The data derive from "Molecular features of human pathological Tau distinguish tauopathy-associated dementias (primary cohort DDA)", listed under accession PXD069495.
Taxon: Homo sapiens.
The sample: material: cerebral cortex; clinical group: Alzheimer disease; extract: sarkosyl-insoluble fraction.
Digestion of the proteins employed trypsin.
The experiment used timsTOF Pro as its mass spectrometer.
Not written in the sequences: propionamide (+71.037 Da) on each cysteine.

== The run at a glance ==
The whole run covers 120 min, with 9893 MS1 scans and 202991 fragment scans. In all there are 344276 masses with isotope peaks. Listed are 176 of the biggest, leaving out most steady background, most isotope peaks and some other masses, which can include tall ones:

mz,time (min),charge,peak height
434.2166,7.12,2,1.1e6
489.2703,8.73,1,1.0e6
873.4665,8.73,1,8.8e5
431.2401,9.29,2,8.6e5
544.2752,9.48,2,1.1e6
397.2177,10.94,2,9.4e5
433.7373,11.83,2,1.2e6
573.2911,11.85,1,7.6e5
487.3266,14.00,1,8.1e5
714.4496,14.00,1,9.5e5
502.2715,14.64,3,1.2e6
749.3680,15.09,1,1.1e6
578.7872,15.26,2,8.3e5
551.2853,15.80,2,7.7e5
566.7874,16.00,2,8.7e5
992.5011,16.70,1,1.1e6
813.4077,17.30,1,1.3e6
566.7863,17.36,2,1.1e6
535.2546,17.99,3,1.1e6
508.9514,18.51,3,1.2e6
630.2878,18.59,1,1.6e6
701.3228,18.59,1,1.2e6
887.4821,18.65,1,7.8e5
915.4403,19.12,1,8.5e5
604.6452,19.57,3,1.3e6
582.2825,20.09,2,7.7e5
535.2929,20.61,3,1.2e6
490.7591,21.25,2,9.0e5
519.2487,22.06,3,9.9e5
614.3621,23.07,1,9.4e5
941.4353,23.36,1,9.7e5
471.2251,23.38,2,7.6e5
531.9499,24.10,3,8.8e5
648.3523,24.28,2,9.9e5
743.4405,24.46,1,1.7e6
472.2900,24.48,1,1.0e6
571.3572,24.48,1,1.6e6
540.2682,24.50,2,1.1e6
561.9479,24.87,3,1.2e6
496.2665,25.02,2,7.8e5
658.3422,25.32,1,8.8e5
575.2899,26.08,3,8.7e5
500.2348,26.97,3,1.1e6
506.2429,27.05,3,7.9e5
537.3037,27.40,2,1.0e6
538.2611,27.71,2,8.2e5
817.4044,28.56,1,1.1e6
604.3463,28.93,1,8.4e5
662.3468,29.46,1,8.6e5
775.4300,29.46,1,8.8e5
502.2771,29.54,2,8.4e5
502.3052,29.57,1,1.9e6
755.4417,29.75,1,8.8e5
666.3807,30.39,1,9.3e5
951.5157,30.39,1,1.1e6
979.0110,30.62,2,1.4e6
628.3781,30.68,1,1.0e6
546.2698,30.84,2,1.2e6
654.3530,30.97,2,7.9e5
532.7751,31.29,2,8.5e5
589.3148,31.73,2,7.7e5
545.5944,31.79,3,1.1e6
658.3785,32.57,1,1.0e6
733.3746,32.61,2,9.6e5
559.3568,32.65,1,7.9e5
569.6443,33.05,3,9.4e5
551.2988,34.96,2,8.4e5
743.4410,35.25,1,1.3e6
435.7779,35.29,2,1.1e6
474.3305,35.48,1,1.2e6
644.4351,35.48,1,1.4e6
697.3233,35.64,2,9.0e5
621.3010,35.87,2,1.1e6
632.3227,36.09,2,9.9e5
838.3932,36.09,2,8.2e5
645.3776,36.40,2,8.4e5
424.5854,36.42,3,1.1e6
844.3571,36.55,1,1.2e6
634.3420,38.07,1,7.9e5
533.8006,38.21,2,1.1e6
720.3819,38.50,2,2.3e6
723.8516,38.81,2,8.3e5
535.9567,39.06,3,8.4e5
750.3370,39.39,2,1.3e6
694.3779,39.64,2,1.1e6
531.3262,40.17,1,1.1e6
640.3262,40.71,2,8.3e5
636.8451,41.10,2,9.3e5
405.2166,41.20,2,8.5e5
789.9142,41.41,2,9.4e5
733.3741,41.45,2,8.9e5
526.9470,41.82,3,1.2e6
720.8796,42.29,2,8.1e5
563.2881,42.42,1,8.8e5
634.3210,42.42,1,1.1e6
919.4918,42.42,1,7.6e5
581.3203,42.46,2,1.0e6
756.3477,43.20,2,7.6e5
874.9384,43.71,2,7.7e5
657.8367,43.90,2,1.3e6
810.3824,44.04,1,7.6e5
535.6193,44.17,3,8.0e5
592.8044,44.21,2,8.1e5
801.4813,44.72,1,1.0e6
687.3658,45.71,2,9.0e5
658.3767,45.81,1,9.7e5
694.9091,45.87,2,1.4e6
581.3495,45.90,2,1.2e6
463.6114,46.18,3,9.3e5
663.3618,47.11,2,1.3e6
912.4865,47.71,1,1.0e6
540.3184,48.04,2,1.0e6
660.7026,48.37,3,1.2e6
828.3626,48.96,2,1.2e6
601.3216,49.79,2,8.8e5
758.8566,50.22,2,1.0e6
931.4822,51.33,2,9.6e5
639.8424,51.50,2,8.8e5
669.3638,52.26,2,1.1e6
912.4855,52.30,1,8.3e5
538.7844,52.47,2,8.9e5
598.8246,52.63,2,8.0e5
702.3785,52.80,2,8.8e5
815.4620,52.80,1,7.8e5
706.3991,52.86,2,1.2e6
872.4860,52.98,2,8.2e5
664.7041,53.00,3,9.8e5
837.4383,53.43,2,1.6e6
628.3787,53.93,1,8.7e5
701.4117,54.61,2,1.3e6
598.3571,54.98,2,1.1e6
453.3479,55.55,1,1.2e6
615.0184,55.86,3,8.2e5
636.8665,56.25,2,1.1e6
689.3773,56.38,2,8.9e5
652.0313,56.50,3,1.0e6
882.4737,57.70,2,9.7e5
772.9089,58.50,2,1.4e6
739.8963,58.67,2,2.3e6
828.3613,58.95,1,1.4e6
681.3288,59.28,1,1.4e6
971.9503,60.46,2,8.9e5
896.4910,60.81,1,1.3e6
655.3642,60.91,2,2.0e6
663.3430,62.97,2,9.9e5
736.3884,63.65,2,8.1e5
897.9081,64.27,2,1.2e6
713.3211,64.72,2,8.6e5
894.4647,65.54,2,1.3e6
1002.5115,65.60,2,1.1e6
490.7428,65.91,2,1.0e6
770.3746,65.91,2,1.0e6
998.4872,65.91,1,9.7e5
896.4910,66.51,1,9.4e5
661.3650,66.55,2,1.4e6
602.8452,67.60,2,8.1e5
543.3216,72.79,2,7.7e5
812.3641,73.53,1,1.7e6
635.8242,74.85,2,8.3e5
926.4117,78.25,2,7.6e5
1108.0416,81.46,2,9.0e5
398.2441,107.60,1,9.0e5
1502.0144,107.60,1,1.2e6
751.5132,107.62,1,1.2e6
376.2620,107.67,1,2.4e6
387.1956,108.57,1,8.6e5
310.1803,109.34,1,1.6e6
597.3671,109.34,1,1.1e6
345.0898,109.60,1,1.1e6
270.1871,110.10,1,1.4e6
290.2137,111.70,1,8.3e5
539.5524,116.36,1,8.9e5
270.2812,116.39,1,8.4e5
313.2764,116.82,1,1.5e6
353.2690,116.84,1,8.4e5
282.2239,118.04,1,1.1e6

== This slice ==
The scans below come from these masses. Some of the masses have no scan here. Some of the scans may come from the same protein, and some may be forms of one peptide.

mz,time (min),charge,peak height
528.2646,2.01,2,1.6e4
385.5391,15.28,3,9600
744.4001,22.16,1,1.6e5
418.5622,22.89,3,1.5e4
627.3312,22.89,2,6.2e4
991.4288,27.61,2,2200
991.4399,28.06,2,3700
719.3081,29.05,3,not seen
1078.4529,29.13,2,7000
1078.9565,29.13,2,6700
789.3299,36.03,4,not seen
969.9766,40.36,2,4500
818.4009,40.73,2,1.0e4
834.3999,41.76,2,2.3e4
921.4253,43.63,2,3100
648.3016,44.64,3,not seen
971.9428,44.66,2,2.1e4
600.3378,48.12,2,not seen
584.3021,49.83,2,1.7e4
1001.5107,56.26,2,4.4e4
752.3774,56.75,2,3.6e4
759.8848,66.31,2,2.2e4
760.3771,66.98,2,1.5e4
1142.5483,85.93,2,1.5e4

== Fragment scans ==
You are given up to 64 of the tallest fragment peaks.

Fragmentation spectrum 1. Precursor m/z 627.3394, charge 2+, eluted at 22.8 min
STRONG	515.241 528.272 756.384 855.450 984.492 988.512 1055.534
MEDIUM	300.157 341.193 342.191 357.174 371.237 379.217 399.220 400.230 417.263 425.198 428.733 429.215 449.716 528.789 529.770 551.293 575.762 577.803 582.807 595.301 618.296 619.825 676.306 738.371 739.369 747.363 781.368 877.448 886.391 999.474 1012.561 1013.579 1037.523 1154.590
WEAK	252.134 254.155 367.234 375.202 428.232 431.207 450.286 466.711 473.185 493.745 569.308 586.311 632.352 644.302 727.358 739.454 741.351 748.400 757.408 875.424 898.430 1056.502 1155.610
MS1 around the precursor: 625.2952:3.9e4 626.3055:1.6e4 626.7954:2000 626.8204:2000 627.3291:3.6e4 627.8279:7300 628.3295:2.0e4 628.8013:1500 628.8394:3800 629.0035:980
Putative peptide: VVAEVQICHGK, probability 0.99
Protein: IgGFc-binding protein (FCGBP, Q9Y6R7)
Fragment matches:
- 341.19: y3
- 515.24: y4
- 756.38: y6
- 855.45: y7
- 428.23: y7(2+)
- 984.49: y8
- 1055.53: y9
- 528.27: y9(2+)
- 1154.59: y10
- 577.80: y10(2+)
- 399.22: b4
- 1037.52: y9-H2O
- 300.16: int VAE
- 357.17: int EVQ
- 425.20: int ICH

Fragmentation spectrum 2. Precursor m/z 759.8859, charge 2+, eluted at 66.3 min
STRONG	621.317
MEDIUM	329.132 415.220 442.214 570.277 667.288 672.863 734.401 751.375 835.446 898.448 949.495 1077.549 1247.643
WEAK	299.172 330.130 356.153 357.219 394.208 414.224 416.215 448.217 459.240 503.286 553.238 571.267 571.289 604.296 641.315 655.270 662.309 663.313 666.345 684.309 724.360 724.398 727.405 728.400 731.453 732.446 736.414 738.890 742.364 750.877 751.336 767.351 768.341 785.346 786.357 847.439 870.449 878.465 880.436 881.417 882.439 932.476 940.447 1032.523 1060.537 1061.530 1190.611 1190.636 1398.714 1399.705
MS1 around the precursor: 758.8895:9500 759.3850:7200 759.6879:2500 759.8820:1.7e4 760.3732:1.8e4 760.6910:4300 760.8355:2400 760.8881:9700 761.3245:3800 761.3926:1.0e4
Putative peptide: CPGLQNTIPWYR, probability 0.99
Protein: IgGFc-binding protein (FCGBP, Q9Y6R7)
Fragment matches:
- 621.32: y4
- 734.40: y5
- 835.45: y6
- 949.50: y7
- 1077.55: y8
- 1190.64: y9
- 1247.64: y10
- 672.86: y11(2+)
- 329.13: b3
- 442.21: b4
- 570.28: b5
- 684.31: b6
- 898.45: b8
- 604.30: y4-NH3
- 932.48: y7-NH3
- 1060.54: y8-NH3
- 553.24: b5-NH3
- 667.29: b6-NH3
- 767.35: b7-H2O
- 768.34: b7-NH3
- 880.44: b8-H2O
- 881.42: b8-NH3
- 870.45: a8
- 750.88: precursor-H2O(2+)
- 751.38: precursor-NH3(2+)
- 299.17: int GLQ

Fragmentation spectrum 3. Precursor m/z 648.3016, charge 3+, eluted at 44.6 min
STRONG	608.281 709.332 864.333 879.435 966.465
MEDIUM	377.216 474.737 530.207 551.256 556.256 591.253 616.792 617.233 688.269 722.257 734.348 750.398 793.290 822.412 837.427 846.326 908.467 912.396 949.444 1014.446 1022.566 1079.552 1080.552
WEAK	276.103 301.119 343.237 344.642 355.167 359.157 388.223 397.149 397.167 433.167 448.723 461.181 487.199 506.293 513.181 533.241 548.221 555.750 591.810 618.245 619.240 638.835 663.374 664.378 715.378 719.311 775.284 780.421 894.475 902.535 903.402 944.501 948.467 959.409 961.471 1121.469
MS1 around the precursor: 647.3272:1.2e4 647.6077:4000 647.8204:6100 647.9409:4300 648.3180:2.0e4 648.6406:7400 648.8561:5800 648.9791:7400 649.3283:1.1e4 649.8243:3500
Putative peptide: TCQGSCAALSGLTGCTTR, probability 0.99
Protein: IgGFc-binding protein (FCGBP, Q9Y6R7)
Fragment matches:
- 377.22: y3
- 551.26: y4
- 608.28: y5
- 709.33: y6
- 355.17: y6(2+)
- 822.41: y7
- 879.44: y8
- 966.47: y9
- 1079.55: y10
- 276.10: b2
- 461.18: b4
- 548.22: b5
- 722.26: b6
- 793.29: b7
- 864.33: b8
- 1121.47: b11
- 533.24: y4-H2O
- 591.25: y5-NH3
- 948.47: y9-H2O
- 949.44: y9-NH3
- 474.74: y9-H2O(2+)
- 530.21: b5-H2O
- 775.28: b7-H2O
- 846.33: b8-H2O
- 959.41: b9-H2O
- 1080.55: y10 iso1

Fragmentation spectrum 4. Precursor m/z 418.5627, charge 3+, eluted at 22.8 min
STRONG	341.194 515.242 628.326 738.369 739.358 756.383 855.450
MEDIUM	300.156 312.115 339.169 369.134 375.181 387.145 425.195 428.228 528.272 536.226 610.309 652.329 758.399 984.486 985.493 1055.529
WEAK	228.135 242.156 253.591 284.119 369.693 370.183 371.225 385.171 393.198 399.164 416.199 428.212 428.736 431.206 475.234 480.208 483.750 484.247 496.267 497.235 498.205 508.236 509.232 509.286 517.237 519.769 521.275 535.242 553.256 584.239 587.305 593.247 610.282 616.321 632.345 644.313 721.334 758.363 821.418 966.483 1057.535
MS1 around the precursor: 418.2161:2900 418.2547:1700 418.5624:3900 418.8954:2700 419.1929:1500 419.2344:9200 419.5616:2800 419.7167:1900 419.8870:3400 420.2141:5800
Same neutral mass as scan 1, at another charge and at about the same time. Shared peaks include scan 1's y3, y4, y6, y7, y7(2+), y8, y9 and y9(2+).
Putative peptide: VVAEVQICHGK, probability 0.99
Protein: IgGFc-binding protein (FCGBP, Q9Y6R7)
Fragment matches:
- 341.19: y3
- 515.24: y4
- 628.33: y5
- 756.38: y6
- 855.45: y7
- 428.23: y7(2+)
- 984.49: y8
- 1055.53: y9
- 528.27: y9(2+)
- 498.21: y4-NH3
- 739.36: y6-NH3
- 370.18: y6-NH3(2+)
- 966.48: y8-H2O
- 483.75: y8-H2O(2+)
- 228.14: int VQ
- 284.12: int CH-CO
- 300.16: int VAE
- 312.12: int CH
- 369.13: int CHG
- 416.20: int QIC
- 425.20: int ICH
- 428.21: int AEVQ
- 553.26: int QICH
- 484.25: y8-H2O(2+) iso1

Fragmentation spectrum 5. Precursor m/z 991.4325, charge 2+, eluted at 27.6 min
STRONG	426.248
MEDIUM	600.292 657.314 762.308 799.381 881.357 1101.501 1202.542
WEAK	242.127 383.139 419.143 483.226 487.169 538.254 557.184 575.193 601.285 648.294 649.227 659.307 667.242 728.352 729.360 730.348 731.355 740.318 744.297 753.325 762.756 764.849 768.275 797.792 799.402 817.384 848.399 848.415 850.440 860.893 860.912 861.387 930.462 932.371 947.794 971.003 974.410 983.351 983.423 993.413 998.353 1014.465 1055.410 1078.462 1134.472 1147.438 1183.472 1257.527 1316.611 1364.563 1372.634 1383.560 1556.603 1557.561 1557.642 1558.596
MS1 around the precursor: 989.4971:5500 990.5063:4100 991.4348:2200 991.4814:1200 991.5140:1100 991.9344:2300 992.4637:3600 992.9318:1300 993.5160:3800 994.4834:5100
Putative peptide: SCSSSSGLTCQAAGCPPGR, probability 0.99
Protein: IgGFc-binding protein (FCGBP, Q9Y6R7)
Fragment matches:
- 426.25: y4
- 600.29: y5
- 657.31: y6
- 728.35: y7
- 799.38: y8
- 1101.50: y10
- 1202.54: y11
- 1372.63: y13
- 730.35: y14(2+)
- 817.38: y16(2+)
- 860.89: y17(2+)
- 667.24: b7
- 881.36: b9
- 1055.41: b10
- 1183.47: b11
- 1556.60: b15
- 764.85: y15-H2O(2+)
- 649.23: b7-H2O
- 762.31: b8-H2O
- 1364.56: b14-H2O

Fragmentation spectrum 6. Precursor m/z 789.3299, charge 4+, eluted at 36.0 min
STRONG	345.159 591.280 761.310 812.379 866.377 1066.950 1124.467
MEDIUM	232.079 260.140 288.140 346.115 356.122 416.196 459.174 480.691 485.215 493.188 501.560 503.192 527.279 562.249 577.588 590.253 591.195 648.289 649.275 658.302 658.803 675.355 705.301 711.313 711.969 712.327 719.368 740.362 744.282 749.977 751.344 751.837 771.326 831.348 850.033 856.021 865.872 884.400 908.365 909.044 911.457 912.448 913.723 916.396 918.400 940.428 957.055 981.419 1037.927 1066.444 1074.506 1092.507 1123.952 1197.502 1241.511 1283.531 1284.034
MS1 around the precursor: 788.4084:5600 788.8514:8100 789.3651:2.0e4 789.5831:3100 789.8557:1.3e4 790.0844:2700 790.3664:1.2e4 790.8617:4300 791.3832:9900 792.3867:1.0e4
Putative peptide: LCGACGNFDGDQTNDWHDSQEKPAM[+15.9949]EK, probability 0.99
Protein: IgGFc-binding protein (FCGBP, Q9Y6R7)
Fragment matches:
- 591.28: y5
- 719.37: y6
- 658.30: y11(2+)
- 751.34: y12(2+)
- 865.87: y14(2+)
- 577.59: y14(3+)
- 916.40: y15(2+)
- 1037.93: y17(2+)
- 1066.44: y18(2+)
- 711.31: y18(3+)
- 1123.95: y19(2+)
- 1197.50: y20(2+)
- 913.72: y23(3+)
- 288.14: b2
- 345.16: b3
- 416.20: b4
- 590.25: b5
- 761.31: b7
- 908.37: b8
- 527.28: y5-CH4SO
- 884.40: y15-CH4SO(2+)
- 744.28: b7-NH3
- 260.14: a2
- 562.25: a5
- 493.19: int CGNF
- 1066.95: y18(2+) iso1

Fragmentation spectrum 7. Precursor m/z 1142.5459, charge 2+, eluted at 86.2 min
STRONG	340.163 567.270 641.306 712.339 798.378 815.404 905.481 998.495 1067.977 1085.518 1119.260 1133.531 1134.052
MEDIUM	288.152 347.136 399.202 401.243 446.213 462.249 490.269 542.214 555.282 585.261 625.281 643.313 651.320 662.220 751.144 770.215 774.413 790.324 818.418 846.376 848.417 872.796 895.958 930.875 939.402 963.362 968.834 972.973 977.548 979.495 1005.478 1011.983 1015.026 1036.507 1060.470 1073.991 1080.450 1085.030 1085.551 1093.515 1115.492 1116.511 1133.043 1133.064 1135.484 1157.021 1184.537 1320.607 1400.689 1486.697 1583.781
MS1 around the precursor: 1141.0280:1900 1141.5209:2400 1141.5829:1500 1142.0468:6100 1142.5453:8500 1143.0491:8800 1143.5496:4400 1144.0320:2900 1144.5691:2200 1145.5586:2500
Putative peptide: not identified

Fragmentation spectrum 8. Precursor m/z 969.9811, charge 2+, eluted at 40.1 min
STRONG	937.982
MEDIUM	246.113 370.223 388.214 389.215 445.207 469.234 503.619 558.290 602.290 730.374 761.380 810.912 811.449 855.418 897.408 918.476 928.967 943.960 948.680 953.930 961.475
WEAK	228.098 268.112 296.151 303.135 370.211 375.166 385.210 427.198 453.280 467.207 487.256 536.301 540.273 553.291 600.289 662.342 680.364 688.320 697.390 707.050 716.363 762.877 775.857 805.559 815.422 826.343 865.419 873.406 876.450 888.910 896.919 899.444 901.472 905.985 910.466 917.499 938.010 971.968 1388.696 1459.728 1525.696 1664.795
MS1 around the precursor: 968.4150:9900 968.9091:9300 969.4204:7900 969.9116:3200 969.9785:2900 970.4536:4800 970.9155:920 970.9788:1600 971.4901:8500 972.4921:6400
Putative peptide: SGTGIAAM[+15.9949]SVMRPEQIM[+15.9949]K, probability 0.55 or SGTGIAAMSVM[+15.9949]RPEQIM[+15.9949]K, probability 0.30
Too few site-determining ions to place the modification firmly.
Protein: V-type proton ATPase 16 kDa proteolipid subunit c (ATP6V0C, P27449)
Fragment matches (top candidate):
- 761.38: y6
- 917.50: y7
- 246.11: b3
- 303.14: b4
- 487.26: b6
- 558.29: b7
- 896.92: b17(2+)
- 228.10: b3-H2O
- 469.23: b6-H2O
- 540.27: b7-H2O
- 873.41: b10-H2O
- 937.98: precursor-CH4SO(2+)
- 961.48: precursor-NH3(2+)

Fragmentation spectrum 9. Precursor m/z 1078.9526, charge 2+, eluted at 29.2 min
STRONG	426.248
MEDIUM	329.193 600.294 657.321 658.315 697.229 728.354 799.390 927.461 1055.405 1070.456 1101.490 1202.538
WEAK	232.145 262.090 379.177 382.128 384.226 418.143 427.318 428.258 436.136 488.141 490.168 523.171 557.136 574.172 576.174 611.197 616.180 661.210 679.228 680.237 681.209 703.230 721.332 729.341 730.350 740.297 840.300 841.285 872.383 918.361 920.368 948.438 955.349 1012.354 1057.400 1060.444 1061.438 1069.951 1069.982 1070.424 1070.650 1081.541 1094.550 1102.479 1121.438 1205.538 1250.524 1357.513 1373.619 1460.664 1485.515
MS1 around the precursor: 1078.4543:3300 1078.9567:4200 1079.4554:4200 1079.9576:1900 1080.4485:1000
Putative peptide: CSCSSSSGLTCQAAGCPPGR selected as M+1, probability 0.30
Protein: IgGFc-binding protein (FCGBP, Q9Y6R7), if the peptide is right
Fragment matches:
- 232.15: y2
- 329.19: y3
- 426.25: y4
- 600.29: y5
- 657.32: y6
- 728.35: y7
- 799.39: y8
- 927.46: y9
- 1101.49: y10
- 1202.54: y11
- 658.32: y12(2+)
- 730.35: y14(2+)
- 262.09: b2
- 436.14: b3
- 523.17: b4
- 697.23: b6
- 841.29: b8
- 1055.41: b10
- 1357.51: b12
- 721.33: y14-H2O(2+)
- 679.23: b6-H2O
- 1069.95: precursor-NH3(2+)
- 680.24: b6-H2O iso1
- 1070.46: precursor-NH3(2+) iso1

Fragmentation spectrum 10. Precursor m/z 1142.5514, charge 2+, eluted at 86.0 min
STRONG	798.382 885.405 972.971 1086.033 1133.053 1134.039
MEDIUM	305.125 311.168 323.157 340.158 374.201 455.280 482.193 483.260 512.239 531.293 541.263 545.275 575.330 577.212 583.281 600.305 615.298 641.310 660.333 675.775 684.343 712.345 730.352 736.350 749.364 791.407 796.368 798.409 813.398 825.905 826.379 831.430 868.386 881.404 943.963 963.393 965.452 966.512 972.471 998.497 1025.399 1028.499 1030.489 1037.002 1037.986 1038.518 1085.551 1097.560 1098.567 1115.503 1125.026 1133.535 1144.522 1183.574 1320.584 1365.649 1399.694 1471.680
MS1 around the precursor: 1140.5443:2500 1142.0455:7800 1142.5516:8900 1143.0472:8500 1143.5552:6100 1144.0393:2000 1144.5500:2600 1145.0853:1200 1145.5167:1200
Putative peptide: NPQGPFATCQAVLSPSEYFR selected as M+1, probability 0.70 or NPQGPFATCQ[+0.9840]AVLSPSEYFR, probability 0.10
A deamidated peptide is hard to tell from a heavier isotope of the unmodified one.
Protein: IgGFc-binding protein (FCGBP, Q9Y6R7), if the peptide is right
Fragment matches (top candidate):
- 798.38: y6
- 885.41: y7
- 998.50: y8
- 1097.56: y9
- 943.96: y16(2+)
- 972.47: y17(2+)
- 340.16: b3
- 641.31: b6
- 712.35: b7
- 813.40: b8
- 1115.50: b10
- 868.39: y7-NH3
- 796.37: b8-NH3
- 1133.05: precursor-H2O(2+)
- 1133.54: precursor-NH3(2+)
- 972.97: y17(2+) iso1
- 1098.57: y9 iso1
- 1134.04: precursor-NH3(2+) iso1

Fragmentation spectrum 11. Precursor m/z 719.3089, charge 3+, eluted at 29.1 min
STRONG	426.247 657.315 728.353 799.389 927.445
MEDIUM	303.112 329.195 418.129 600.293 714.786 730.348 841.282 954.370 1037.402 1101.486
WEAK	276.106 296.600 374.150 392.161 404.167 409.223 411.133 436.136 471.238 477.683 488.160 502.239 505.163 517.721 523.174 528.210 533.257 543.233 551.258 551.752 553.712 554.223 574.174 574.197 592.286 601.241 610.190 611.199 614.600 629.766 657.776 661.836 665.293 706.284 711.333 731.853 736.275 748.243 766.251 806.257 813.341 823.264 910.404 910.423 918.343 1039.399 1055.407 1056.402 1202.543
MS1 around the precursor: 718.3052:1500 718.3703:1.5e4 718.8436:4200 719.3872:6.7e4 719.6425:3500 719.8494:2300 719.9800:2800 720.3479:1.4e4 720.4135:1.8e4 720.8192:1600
Relative to scan 5, the neutral mass is about 174.05 Da heavier. The peaks in common include scan 5's y4, y5, y6, y7, y8, y10, y11 and y14(2+). Shifted by that mass: that scan's b7 to 841.28 (b8 here), b9 to 1055.41 (b10 here).
Putative peptide: CSCSSSSGLTCQAAGCPPGR, probability 0.99
Protein: IgGFc-binding protein (FCGBP, Q9Y6R7)
Fragment matches:
- 329.20: y3
- 426.25: y4
- 600.29: y5
- 657.32: y6
- 728.35: y7
- 799.39: y8
- 927.45: y9
- 1101.49: y10
- 551.26: y10(2+)
- 1202.54: y11
- 730.35: y14(2+)
- 436.14: b3
- 523.17: b4
- 610.19: b5
- 841.28: b8
- 954.37: b9
- 1055.41: b10
- 409.22: y4-NH3
- 711.33: y7-NH3
- 910.42: y9-NH3
- 418.13: b3-H2O
- 505.16: b4-H2O
- 766.25: b7-H2O
- 823.26: b8-H2O
- 1037.40: b10-H2O
- 303.11: int CQ
- 374.15: int CQA
- 1056.40: b10 iso1

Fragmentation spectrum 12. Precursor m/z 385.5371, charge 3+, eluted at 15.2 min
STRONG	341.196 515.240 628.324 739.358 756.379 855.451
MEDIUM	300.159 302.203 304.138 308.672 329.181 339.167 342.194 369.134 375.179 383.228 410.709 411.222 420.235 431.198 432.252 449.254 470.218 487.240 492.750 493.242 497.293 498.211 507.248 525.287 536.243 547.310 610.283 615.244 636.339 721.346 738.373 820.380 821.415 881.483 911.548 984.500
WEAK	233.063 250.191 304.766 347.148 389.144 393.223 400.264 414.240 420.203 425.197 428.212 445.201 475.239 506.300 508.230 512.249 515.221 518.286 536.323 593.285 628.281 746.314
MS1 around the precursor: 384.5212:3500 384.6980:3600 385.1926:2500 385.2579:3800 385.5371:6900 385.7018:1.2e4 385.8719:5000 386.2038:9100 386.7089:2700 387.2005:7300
Compared with scan 1, this peptide measures about 99.07 Da lighter. Shared peaks include scan 1's y3, y4, y6, y7 and y8.
Putative peptide: VAEVQICHGK, probability 0.99
Protein: IgGFc-binding protein (FCGBP, Q9Y6R7)
Fragment matches:
- 341.20: y3
- 515.24: y4
- 628.32: y5
- 756.38: y6
- 855.45: y7
- 984.50: y8
- 492.75: y8(2+)
- 300.16: b3
- 498.21: y4-NH3
- 739.36: y6-NH3
- 369.13: int CHG
- 425.20: int ICH
- 428.21: int AEVQ

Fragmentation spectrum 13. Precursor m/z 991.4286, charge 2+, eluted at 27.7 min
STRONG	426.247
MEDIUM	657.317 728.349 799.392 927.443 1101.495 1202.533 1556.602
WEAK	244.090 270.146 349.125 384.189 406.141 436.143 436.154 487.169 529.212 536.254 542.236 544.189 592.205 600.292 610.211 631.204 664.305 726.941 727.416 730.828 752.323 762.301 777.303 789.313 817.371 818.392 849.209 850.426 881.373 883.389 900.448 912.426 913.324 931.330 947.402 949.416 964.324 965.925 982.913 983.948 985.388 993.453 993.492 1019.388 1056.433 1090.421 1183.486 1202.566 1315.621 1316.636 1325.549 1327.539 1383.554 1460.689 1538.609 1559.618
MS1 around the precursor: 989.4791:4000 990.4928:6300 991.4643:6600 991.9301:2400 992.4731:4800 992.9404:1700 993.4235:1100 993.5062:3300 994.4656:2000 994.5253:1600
The same precursor as scan 5 and at about the same time. Recurring here: scan 5's y4, y5, y6, y7, y8, y10, y11 and y16(2+).
Putative peptide: SCSSSSGLTCQAAGCPPGR, probability 0.99
Protein: IgGFc-binding protein (FCGBP, Q9Y6R7)
Fragment matches:
- 426.25: y4
- 600.29: y5
- 657.32: y6
- 728.35: y7
- 799.39: y8
- 927.44: y9
- 1101.50: y10
- 1202.53: y11
- 1315.62: y12
- 817.37: y16(2+)
- 349.13: b3
- 436.15: b4
- 610.21: b6
- 881.37: b9
- 1183.49: b11
- 1325.55: b13
- 1556.60: b15
- 592.21: b6-H2O
- 762.30: b8-H2O
- 1538.61: b15-H2O
- 982.91: precursor-NH3(2+)

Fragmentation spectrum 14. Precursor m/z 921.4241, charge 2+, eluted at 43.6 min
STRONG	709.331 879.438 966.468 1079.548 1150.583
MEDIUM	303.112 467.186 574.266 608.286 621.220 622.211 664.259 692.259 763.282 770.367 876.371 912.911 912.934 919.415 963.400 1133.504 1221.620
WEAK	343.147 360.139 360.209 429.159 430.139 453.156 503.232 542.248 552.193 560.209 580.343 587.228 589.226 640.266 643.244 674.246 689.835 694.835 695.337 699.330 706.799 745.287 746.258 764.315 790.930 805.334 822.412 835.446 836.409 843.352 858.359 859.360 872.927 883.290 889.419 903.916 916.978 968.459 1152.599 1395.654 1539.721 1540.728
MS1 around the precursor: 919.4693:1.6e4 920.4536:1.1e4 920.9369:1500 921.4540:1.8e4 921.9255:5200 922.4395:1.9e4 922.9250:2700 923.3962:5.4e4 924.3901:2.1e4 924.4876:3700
Against scan 3, the neutral mass is about 101.05 Da lighter. Recurring here: scan 3's y5, y6, y7, y8, y9 and y10. Shifted by that mass: scan 3's b4 to 360.14 (b3 here), b6 to 621.22 (b5 here), b8 to 763.28 (b7 here).
Putative peptide: CQGSCAALSGLTGCTTR, probability 0.99
Protein: IgGFc-binding protein (FCGBP, Q9Y6R7)
Fragment matches:
- 608.29: y5
- 709.33: y6
- 822.41: y7
- 879.44: y8
- 966.47: y9
- 1079.55: y10
- 1150.58: y11
- 1221.62: y12
- 1395.65: y13
- 1539.72: y15
- 770.37: y15(2+)
- 303.11: b2
- 360.14: b3
- 621.22: b5
- 692.26: b6
- 763.28: b7
- 876.37: b8
- 963.40: b9
- 1133.50: b11
- 689.84: y13-NH3(2+)
- 429.16: b4-H2O
- 430.14: b4-NH3
- 674.25: b6-H2O
- 745.29: b7-H2O
- 746.26: b7-NH3
- 858.36: b8-H2O
- 859.36: b8-NH3
- 664.26: a6
- 912.91: precursor-NH3(2+)
- 1540.73: y15 iso1

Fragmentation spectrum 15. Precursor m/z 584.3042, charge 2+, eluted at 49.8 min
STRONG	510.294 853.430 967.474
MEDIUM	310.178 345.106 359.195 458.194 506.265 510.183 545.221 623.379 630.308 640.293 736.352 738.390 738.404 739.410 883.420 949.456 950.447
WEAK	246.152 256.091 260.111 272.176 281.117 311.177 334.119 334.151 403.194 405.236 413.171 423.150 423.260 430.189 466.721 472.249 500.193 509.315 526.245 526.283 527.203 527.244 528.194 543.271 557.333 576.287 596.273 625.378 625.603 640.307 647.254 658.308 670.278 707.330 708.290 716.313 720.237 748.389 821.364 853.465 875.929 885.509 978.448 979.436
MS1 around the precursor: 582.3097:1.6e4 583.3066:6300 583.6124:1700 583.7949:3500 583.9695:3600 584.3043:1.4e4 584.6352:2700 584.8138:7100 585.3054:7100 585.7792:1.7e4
Putative peptide: SLNDDISLYK, probability 0.99
Protein: V-type proton ATPase 16 kDa proteolipid subunit c (ATP6V0C, P27449)
Fragment matches:
- 310.18: y2
- 423.26: y3
- 510.29: y4
- 623.38: y5
- 738.40: y6
- 853.43: y7
- 967.47: y8
- 430.19: b4
- 545.22: b5
- 658.31: b6
- 949.46: y8-H2O
- 950.45: y8-NH3
- 413.17: b4-NH3
- 528.19: b5-NH3
- 640.29: b6-H2O
- 630.31: a6
- 345.11: int NDD

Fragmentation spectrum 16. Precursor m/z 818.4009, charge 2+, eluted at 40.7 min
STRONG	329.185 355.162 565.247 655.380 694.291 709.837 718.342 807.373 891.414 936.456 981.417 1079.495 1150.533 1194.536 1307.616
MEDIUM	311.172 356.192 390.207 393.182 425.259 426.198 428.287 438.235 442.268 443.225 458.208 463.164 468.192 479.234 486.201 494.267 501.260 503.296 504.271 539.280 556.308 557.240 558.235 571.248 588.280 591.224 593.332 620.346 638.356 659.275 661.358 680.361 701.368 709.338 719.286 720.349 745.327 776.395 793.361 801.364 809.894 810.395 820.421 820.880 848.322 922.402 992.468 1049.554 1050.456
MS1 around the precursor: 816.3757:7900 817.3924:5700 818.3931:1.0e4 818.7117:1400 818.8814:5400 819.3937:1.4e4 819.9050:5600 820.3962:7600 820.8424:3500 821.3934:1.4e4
Putative peptide: TVQLNVCSSEEVEK, probability 0.99
Protein: D-beta-hydroxybutyrate dehydrogenase, mitochondrial (BDH1, Q02338)
Fragment matches:
- 504.27: y4
- 720.35: y6
- 807.37: y7
- 981.42: y8
- 1194.54: y10
- 1307.62: y11
- 718.34: y12(2+)
- 329.19: b3
- 442.27: b4
- 556.31: b5
- 655.38: b6
- 709.34: y12-H2O(2+)
- 709.84: y12-NH3(2+)
- 311.17: b3-H2O
- 539.28: b5-NH3
- 638.36: b6-NH3
- 809.89: precursor-NH3(2+)
- 356.19: int QLN
- 810.40: precursor-NH3(2+) iso1

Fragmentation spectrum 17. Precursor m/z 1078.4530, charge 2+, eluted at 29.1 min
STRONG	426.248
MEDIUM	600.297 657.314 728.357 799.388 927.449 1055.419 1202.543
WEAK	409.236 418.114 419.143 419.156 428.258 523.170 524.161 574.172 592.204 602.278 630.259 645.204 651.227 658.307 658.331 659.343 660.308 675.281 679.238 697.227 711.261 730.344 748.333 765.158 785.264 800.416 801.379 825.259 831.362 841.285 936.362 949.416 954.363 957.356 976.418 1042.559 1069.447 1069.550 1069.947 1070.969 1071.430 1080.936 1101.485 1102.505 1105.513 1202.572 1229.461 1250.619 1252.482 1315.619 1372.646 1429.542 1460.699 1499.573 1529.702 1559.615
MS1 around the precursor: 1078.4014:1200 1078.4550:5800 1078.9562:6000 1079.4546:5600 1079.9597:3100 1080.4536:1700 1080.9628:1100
The same neutral mass as scan 11, in a different charge state and at about the same time. The peaks in common include scan 11's y5, y6, y7, y8, y9, y10, y11 and y14(2+).
Putative peptide: CSCSSSSGLTCQAAGCPPGR, probability 0.99
Protein: IgGFc-binding protein (FCGBP, Q9Y6R7)
Fragment matches:
- 426.25: y4
- 600.30: y5
- 657.31: y6
- 728.36: y7
- 799.39: y8
- 927.45: y9
- 1101.49: y10
- 1202.54: y11
- 1315.62: y12
- 658.31: y12(2+)
- 1372.65: y13
- 730.34: y14(2+)
- 523.17: b4
- 697.23: b6
- 841.29: b8
- 954.36: b9
- 1055.42: b10
- 1229.46: b11
- 1499.57: b14
- 1529.70: y15-NH3
- 418.11: b3-H2O
- 936.36: b9-H2O
- 1069.45: precursor-H2O(2+)
- 1069.95: precursor-NH3(2+)

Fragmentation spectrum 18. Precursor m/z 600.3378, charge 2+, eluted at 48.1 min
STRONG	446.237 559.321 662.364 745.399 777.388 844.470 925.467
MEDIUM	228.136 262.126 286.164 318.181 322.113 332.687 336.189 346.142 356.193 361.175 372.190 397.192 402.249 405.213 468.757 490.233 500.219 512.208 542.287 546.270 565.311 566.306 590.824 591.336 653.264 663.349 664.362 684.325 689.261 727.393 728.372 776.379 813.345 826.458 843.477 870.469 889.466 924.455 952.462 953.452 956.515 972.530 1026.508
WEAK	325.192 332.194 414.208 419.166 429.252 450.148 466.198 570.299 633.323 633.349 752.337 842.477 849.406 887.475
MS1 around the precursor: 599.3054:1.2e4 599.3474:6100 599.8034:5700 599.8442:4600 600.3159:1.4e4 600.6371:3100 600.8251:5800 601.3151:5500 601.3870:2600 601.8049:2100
Putative peptide: AGVQVWLGANGK, probability 0.99
Protein: IgGFc-binding protein (FCGBP, Q9Y6R7)
Fragment matches:
- 318.18: y3
- 446.24: y5
- 559.32: y6
- 745.40: y7
- 844.47: y8
- 972.53: y9
- 228.14: b3
- 356.19: b4
- 372.19: y4-NH3
- 542.29: y6-NH3
- 728.37: y7-NH3
- 591.34: precursor-H2O(2+)

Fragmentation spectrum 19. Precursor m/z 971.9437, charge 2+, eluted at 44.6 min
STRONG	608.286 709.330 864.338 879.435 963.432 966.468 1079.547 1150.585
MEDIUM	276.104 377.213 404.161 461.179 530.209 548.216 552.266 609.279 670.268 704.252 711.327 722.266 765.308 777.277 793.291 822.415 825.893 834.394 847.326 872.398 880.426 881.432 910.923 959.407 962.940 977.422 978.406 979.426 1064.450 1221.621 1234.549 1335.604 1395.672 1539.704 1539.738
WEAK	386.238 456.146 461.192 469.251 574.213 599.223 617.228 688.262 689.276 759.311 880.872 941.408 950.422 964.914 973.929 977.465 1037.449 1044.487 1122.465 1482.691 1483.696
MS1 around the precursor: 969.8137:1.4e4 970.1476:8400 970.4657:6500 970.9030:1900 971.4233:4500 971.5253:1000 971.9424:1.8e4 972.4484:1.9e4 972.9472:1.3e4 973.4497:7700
The same neutral mass as scan 3, in a different charge state and at about the same time. The peaks in common include that scan's b8, y3, y5, y6, y7, y8, y9 and y10.
Putative peptide: TCQGSCAALSGLTGCTTR, probability 0.99
Protein: IgGFc-binding protein (FCGBP, Q9Y6R7)
Fragment matches:
- 377.21: y3
- 608.29: y5
- 709.33: y6
- 822.42: y7
- 879.44: y8
- 966.47: y9
- 1079.55: y10
- 1150.59: y11
- 1221.62: y12
- 1395.67: y13
- 1482.69: y14
- 1539.74: y15
- 834.39: y16(2+)
- 276.10: b2
- 404.16: b3
- 461.18: b4
- 548.22: b5
- 722.27: b6
- 793.29: b7
- 864.34: b8
- 977.42: b9
- 1064.45: b10
- 1234.55: b12
- 1335.60: b13
- 825.89: y16-NH3(2+)
- 530.21: b5-H2O
- 704.25: b6-H2O
- 959.41: b9-H2O
- 765.31: a7
- 962.94: precursor-H2O(2+)
- 963.43: precursor-NH3(2+)
- 1483.70: y14 iso1

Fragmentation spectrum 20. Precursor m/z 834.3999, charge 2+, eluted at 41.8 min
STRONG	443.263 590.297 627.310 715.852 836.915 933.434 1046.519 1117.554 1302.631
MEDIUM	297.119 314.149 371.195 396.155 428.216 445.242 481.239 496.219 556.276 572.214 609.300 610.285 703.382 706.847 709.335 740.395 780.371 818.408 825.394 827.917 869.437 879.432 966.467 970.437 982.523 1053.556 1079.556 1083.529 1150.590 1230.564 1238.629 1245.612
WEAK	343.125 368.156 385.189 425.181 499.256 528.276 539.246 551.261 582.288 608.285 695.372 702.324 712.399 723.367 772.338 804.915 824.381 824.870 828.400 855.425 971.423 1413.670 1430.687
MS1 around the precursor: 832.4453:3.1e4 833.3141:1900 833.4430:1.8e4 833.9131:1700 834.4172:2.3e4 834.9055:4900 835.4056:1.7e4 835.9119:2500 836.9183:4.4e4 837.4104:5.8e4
Relative to scan 14, this peptide measures about 174.05 Da lighter. The peaks in common include that scan's y5, y6, y8, y9, y10 and y11. Shifted by that mass: that scan's b8 to 702.32 (b7 here).
Putative peptide: QGSCAALSGLTGCTTR, probability 0.90
Protein: IgGFc-binding protein (FCGBP, Q9Y6R7)
Fragment matches:
- 551.26: y4
- 608.29: y5
- 709.34: y6
- 879.43: y8
- 966.47: y9
- 1079.56: y10
- 1150.59: y11
- 702.32: b7
- 572.21: b6-NH3
- 772.34: b8-NH3
- 825.39: precursor-H2O(2+)

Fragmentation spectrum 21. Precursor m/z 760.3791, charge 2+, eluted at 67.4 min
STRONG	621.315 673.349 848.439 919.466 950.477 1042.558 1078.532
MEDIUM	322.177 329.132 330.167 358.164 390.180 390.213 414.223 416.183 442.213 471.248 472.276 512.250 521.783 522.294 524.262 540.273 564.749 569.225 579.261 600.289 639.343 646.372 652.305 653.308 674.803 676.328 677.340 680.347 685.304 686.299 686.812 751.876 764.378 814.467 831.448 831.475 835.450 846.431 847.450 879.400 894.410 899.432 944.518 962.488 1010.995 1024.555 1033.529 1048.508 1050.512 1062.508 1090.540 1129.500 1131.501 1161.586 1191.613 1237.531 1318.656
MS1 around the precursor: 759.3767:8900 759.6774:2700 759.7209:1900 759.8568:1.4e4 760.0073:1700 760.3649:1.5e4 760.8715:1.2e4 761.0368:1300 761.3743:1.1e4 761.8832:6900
Compared with scan 2, the neutral mass is about 0.99 Da heavier. Shared peaks include that scan's b3, b4, y4 and y6. Shifted by that mass: scan 2's b6 to 685.30, b8 to 899.43, y7 to 950.48, y8 to 1078.53, y9 to 1191.61.
Putative peptide: CPGLQN[+0.9840]TIPWYR, probability 0.99
Protein: IgGFc-binding protein (FCGBP, Q9Y6R7)
Fragment matches:
- 524.26: y3
- 621.32: y4
- 835.45: y6
- 950.48: y7
- 1078.53: y8
- 1191.61: y9
- 673.35: y11(2+)
- 329.13: b3
- 442.21: b4
- 685.30: b6
- 899.43: b8
- 330.17: int N[+0.9840]TI

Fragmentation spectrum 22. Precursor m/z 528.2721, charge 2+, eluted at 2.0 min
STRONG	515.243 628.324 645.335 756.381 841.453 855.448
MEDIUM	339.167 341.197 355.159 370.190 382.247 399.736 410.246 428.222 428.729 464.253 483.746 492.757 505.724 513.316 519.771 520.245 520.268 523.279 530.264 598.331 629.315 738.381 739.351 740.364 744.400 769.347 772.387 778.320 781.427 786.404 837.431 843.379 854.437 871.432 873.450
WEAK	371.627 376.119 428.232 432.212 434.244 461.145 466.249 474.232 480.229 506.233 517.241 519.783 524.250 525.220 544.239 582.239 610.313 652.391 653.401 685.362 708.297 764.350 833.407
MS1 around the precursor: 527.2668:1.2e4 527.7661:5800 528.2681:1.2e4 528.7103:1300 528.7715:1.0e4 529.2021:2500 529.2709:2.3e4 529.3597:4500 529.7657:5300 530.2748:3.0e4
Compared with scan 12, this peptide measures about 99.06 Da lighter. The peaks in common include that scan's y3, y4, y5, y6, y7 and y8(2+).
Putative peptide: AEVQICHGK, probability 0.99
Protein: IgGFc-binding protein (FCGBP, Q9Y6R7)
Fragment matches:
- 341.20: y3
- 515.24: y4
- 628.32: y5
- 756.38: y6
- 855.45: y7
- 428.23: y7(2+)
- 492.76: y8(2+)
- 428.22: b4
- 739.35: y6-NH3
- 370.19: y6-NH3(2+)
- 483.75: y8-H2O(2+)
- 523.28: b5-H2O

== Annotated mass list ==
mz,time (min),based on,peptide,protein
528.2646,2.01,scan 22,AEVQICHGK,FCGBP
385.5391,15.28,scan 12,VAEVQICHGK,FCGBP
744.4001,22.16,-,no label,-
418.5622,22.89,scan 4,VVAEVQICHGK,FCGBP
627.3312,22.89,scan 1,VVAEVQICHGK,FCGBP
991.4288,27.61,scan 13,SCSSSSGLTCQAAGCPPGR,FCGBP
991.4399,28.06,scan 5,SCSSSSGLTCQAAGCPPGR,FCGBP
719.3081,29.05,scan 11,CSCSSSSGLTCQAAGCPPGR,FCGBP
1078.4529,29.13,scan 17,CSCSSSSGLTCQAAGCPPGR,FCGBP
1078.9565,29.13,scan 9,CSCSSSSGLTCQAAGCPPGR selected as M+1 (only a guess),"FCGBP, if the peptide is right"
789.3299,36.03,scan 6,LCGACGNFDGDQTNDWHDSQEKPAM[+15.9949]EK,FCGBP
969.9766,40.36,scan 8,SGTGIAAM[+15.9949]SVMRPEQIM[+15.9949]K (site uncertain),ATP6V0C
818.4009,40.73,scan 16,TVQLNVCSSEEVEK,BDH1
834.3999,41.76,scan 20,QGSCAALSGLTGCTTR,FCGBP
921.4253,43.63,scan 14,CQGSCAALSGLTGCTTR,FCGBP
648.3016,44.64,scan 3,TCQGSCAALSGLTGCTTR,FCGBP
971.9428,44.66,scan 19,TCQGSCAALSGLTGCTTR,FCGBP
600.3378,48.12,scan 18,AGVQVWLGANGK,FCGBP
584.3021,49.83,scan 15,SLNDDISLYK,ATP6V0C
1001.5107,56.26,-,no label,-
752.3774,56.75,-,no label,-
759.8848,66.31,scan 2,CPGLQNTIPWYR,FCGBP
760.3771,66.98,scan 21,CPGLQN[+0.9840]TIPWYR,FCGBP
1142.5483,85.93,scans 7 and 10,NPQGPFATCQAVLSPSEYFR selected as M+1 (uncertain),"FCGBP, if the peptide is right"

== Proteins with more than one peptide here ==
- Scans 1, 2, 3, 4, 5, 6, 11, 12, 13, 14, 17, 18, 19, 20, 21 and 22: 11 peptides of IgGFc-binding protein (FCGBP, Q9Y6R7). These scans cover residues 5133-5150, 5198-5217, 5265-5287, 5344-5355 and 5368-5394 of its 5405 residues. Scans 9 and 10 may belong here too.
- Scans 8 and 15: 2 peptides of V-type proton ATPase 16 kDa proteolipid subunit c (ATP6V0C, P27449). These scans cover residues 37-54 and 79-88 of its 155 residues.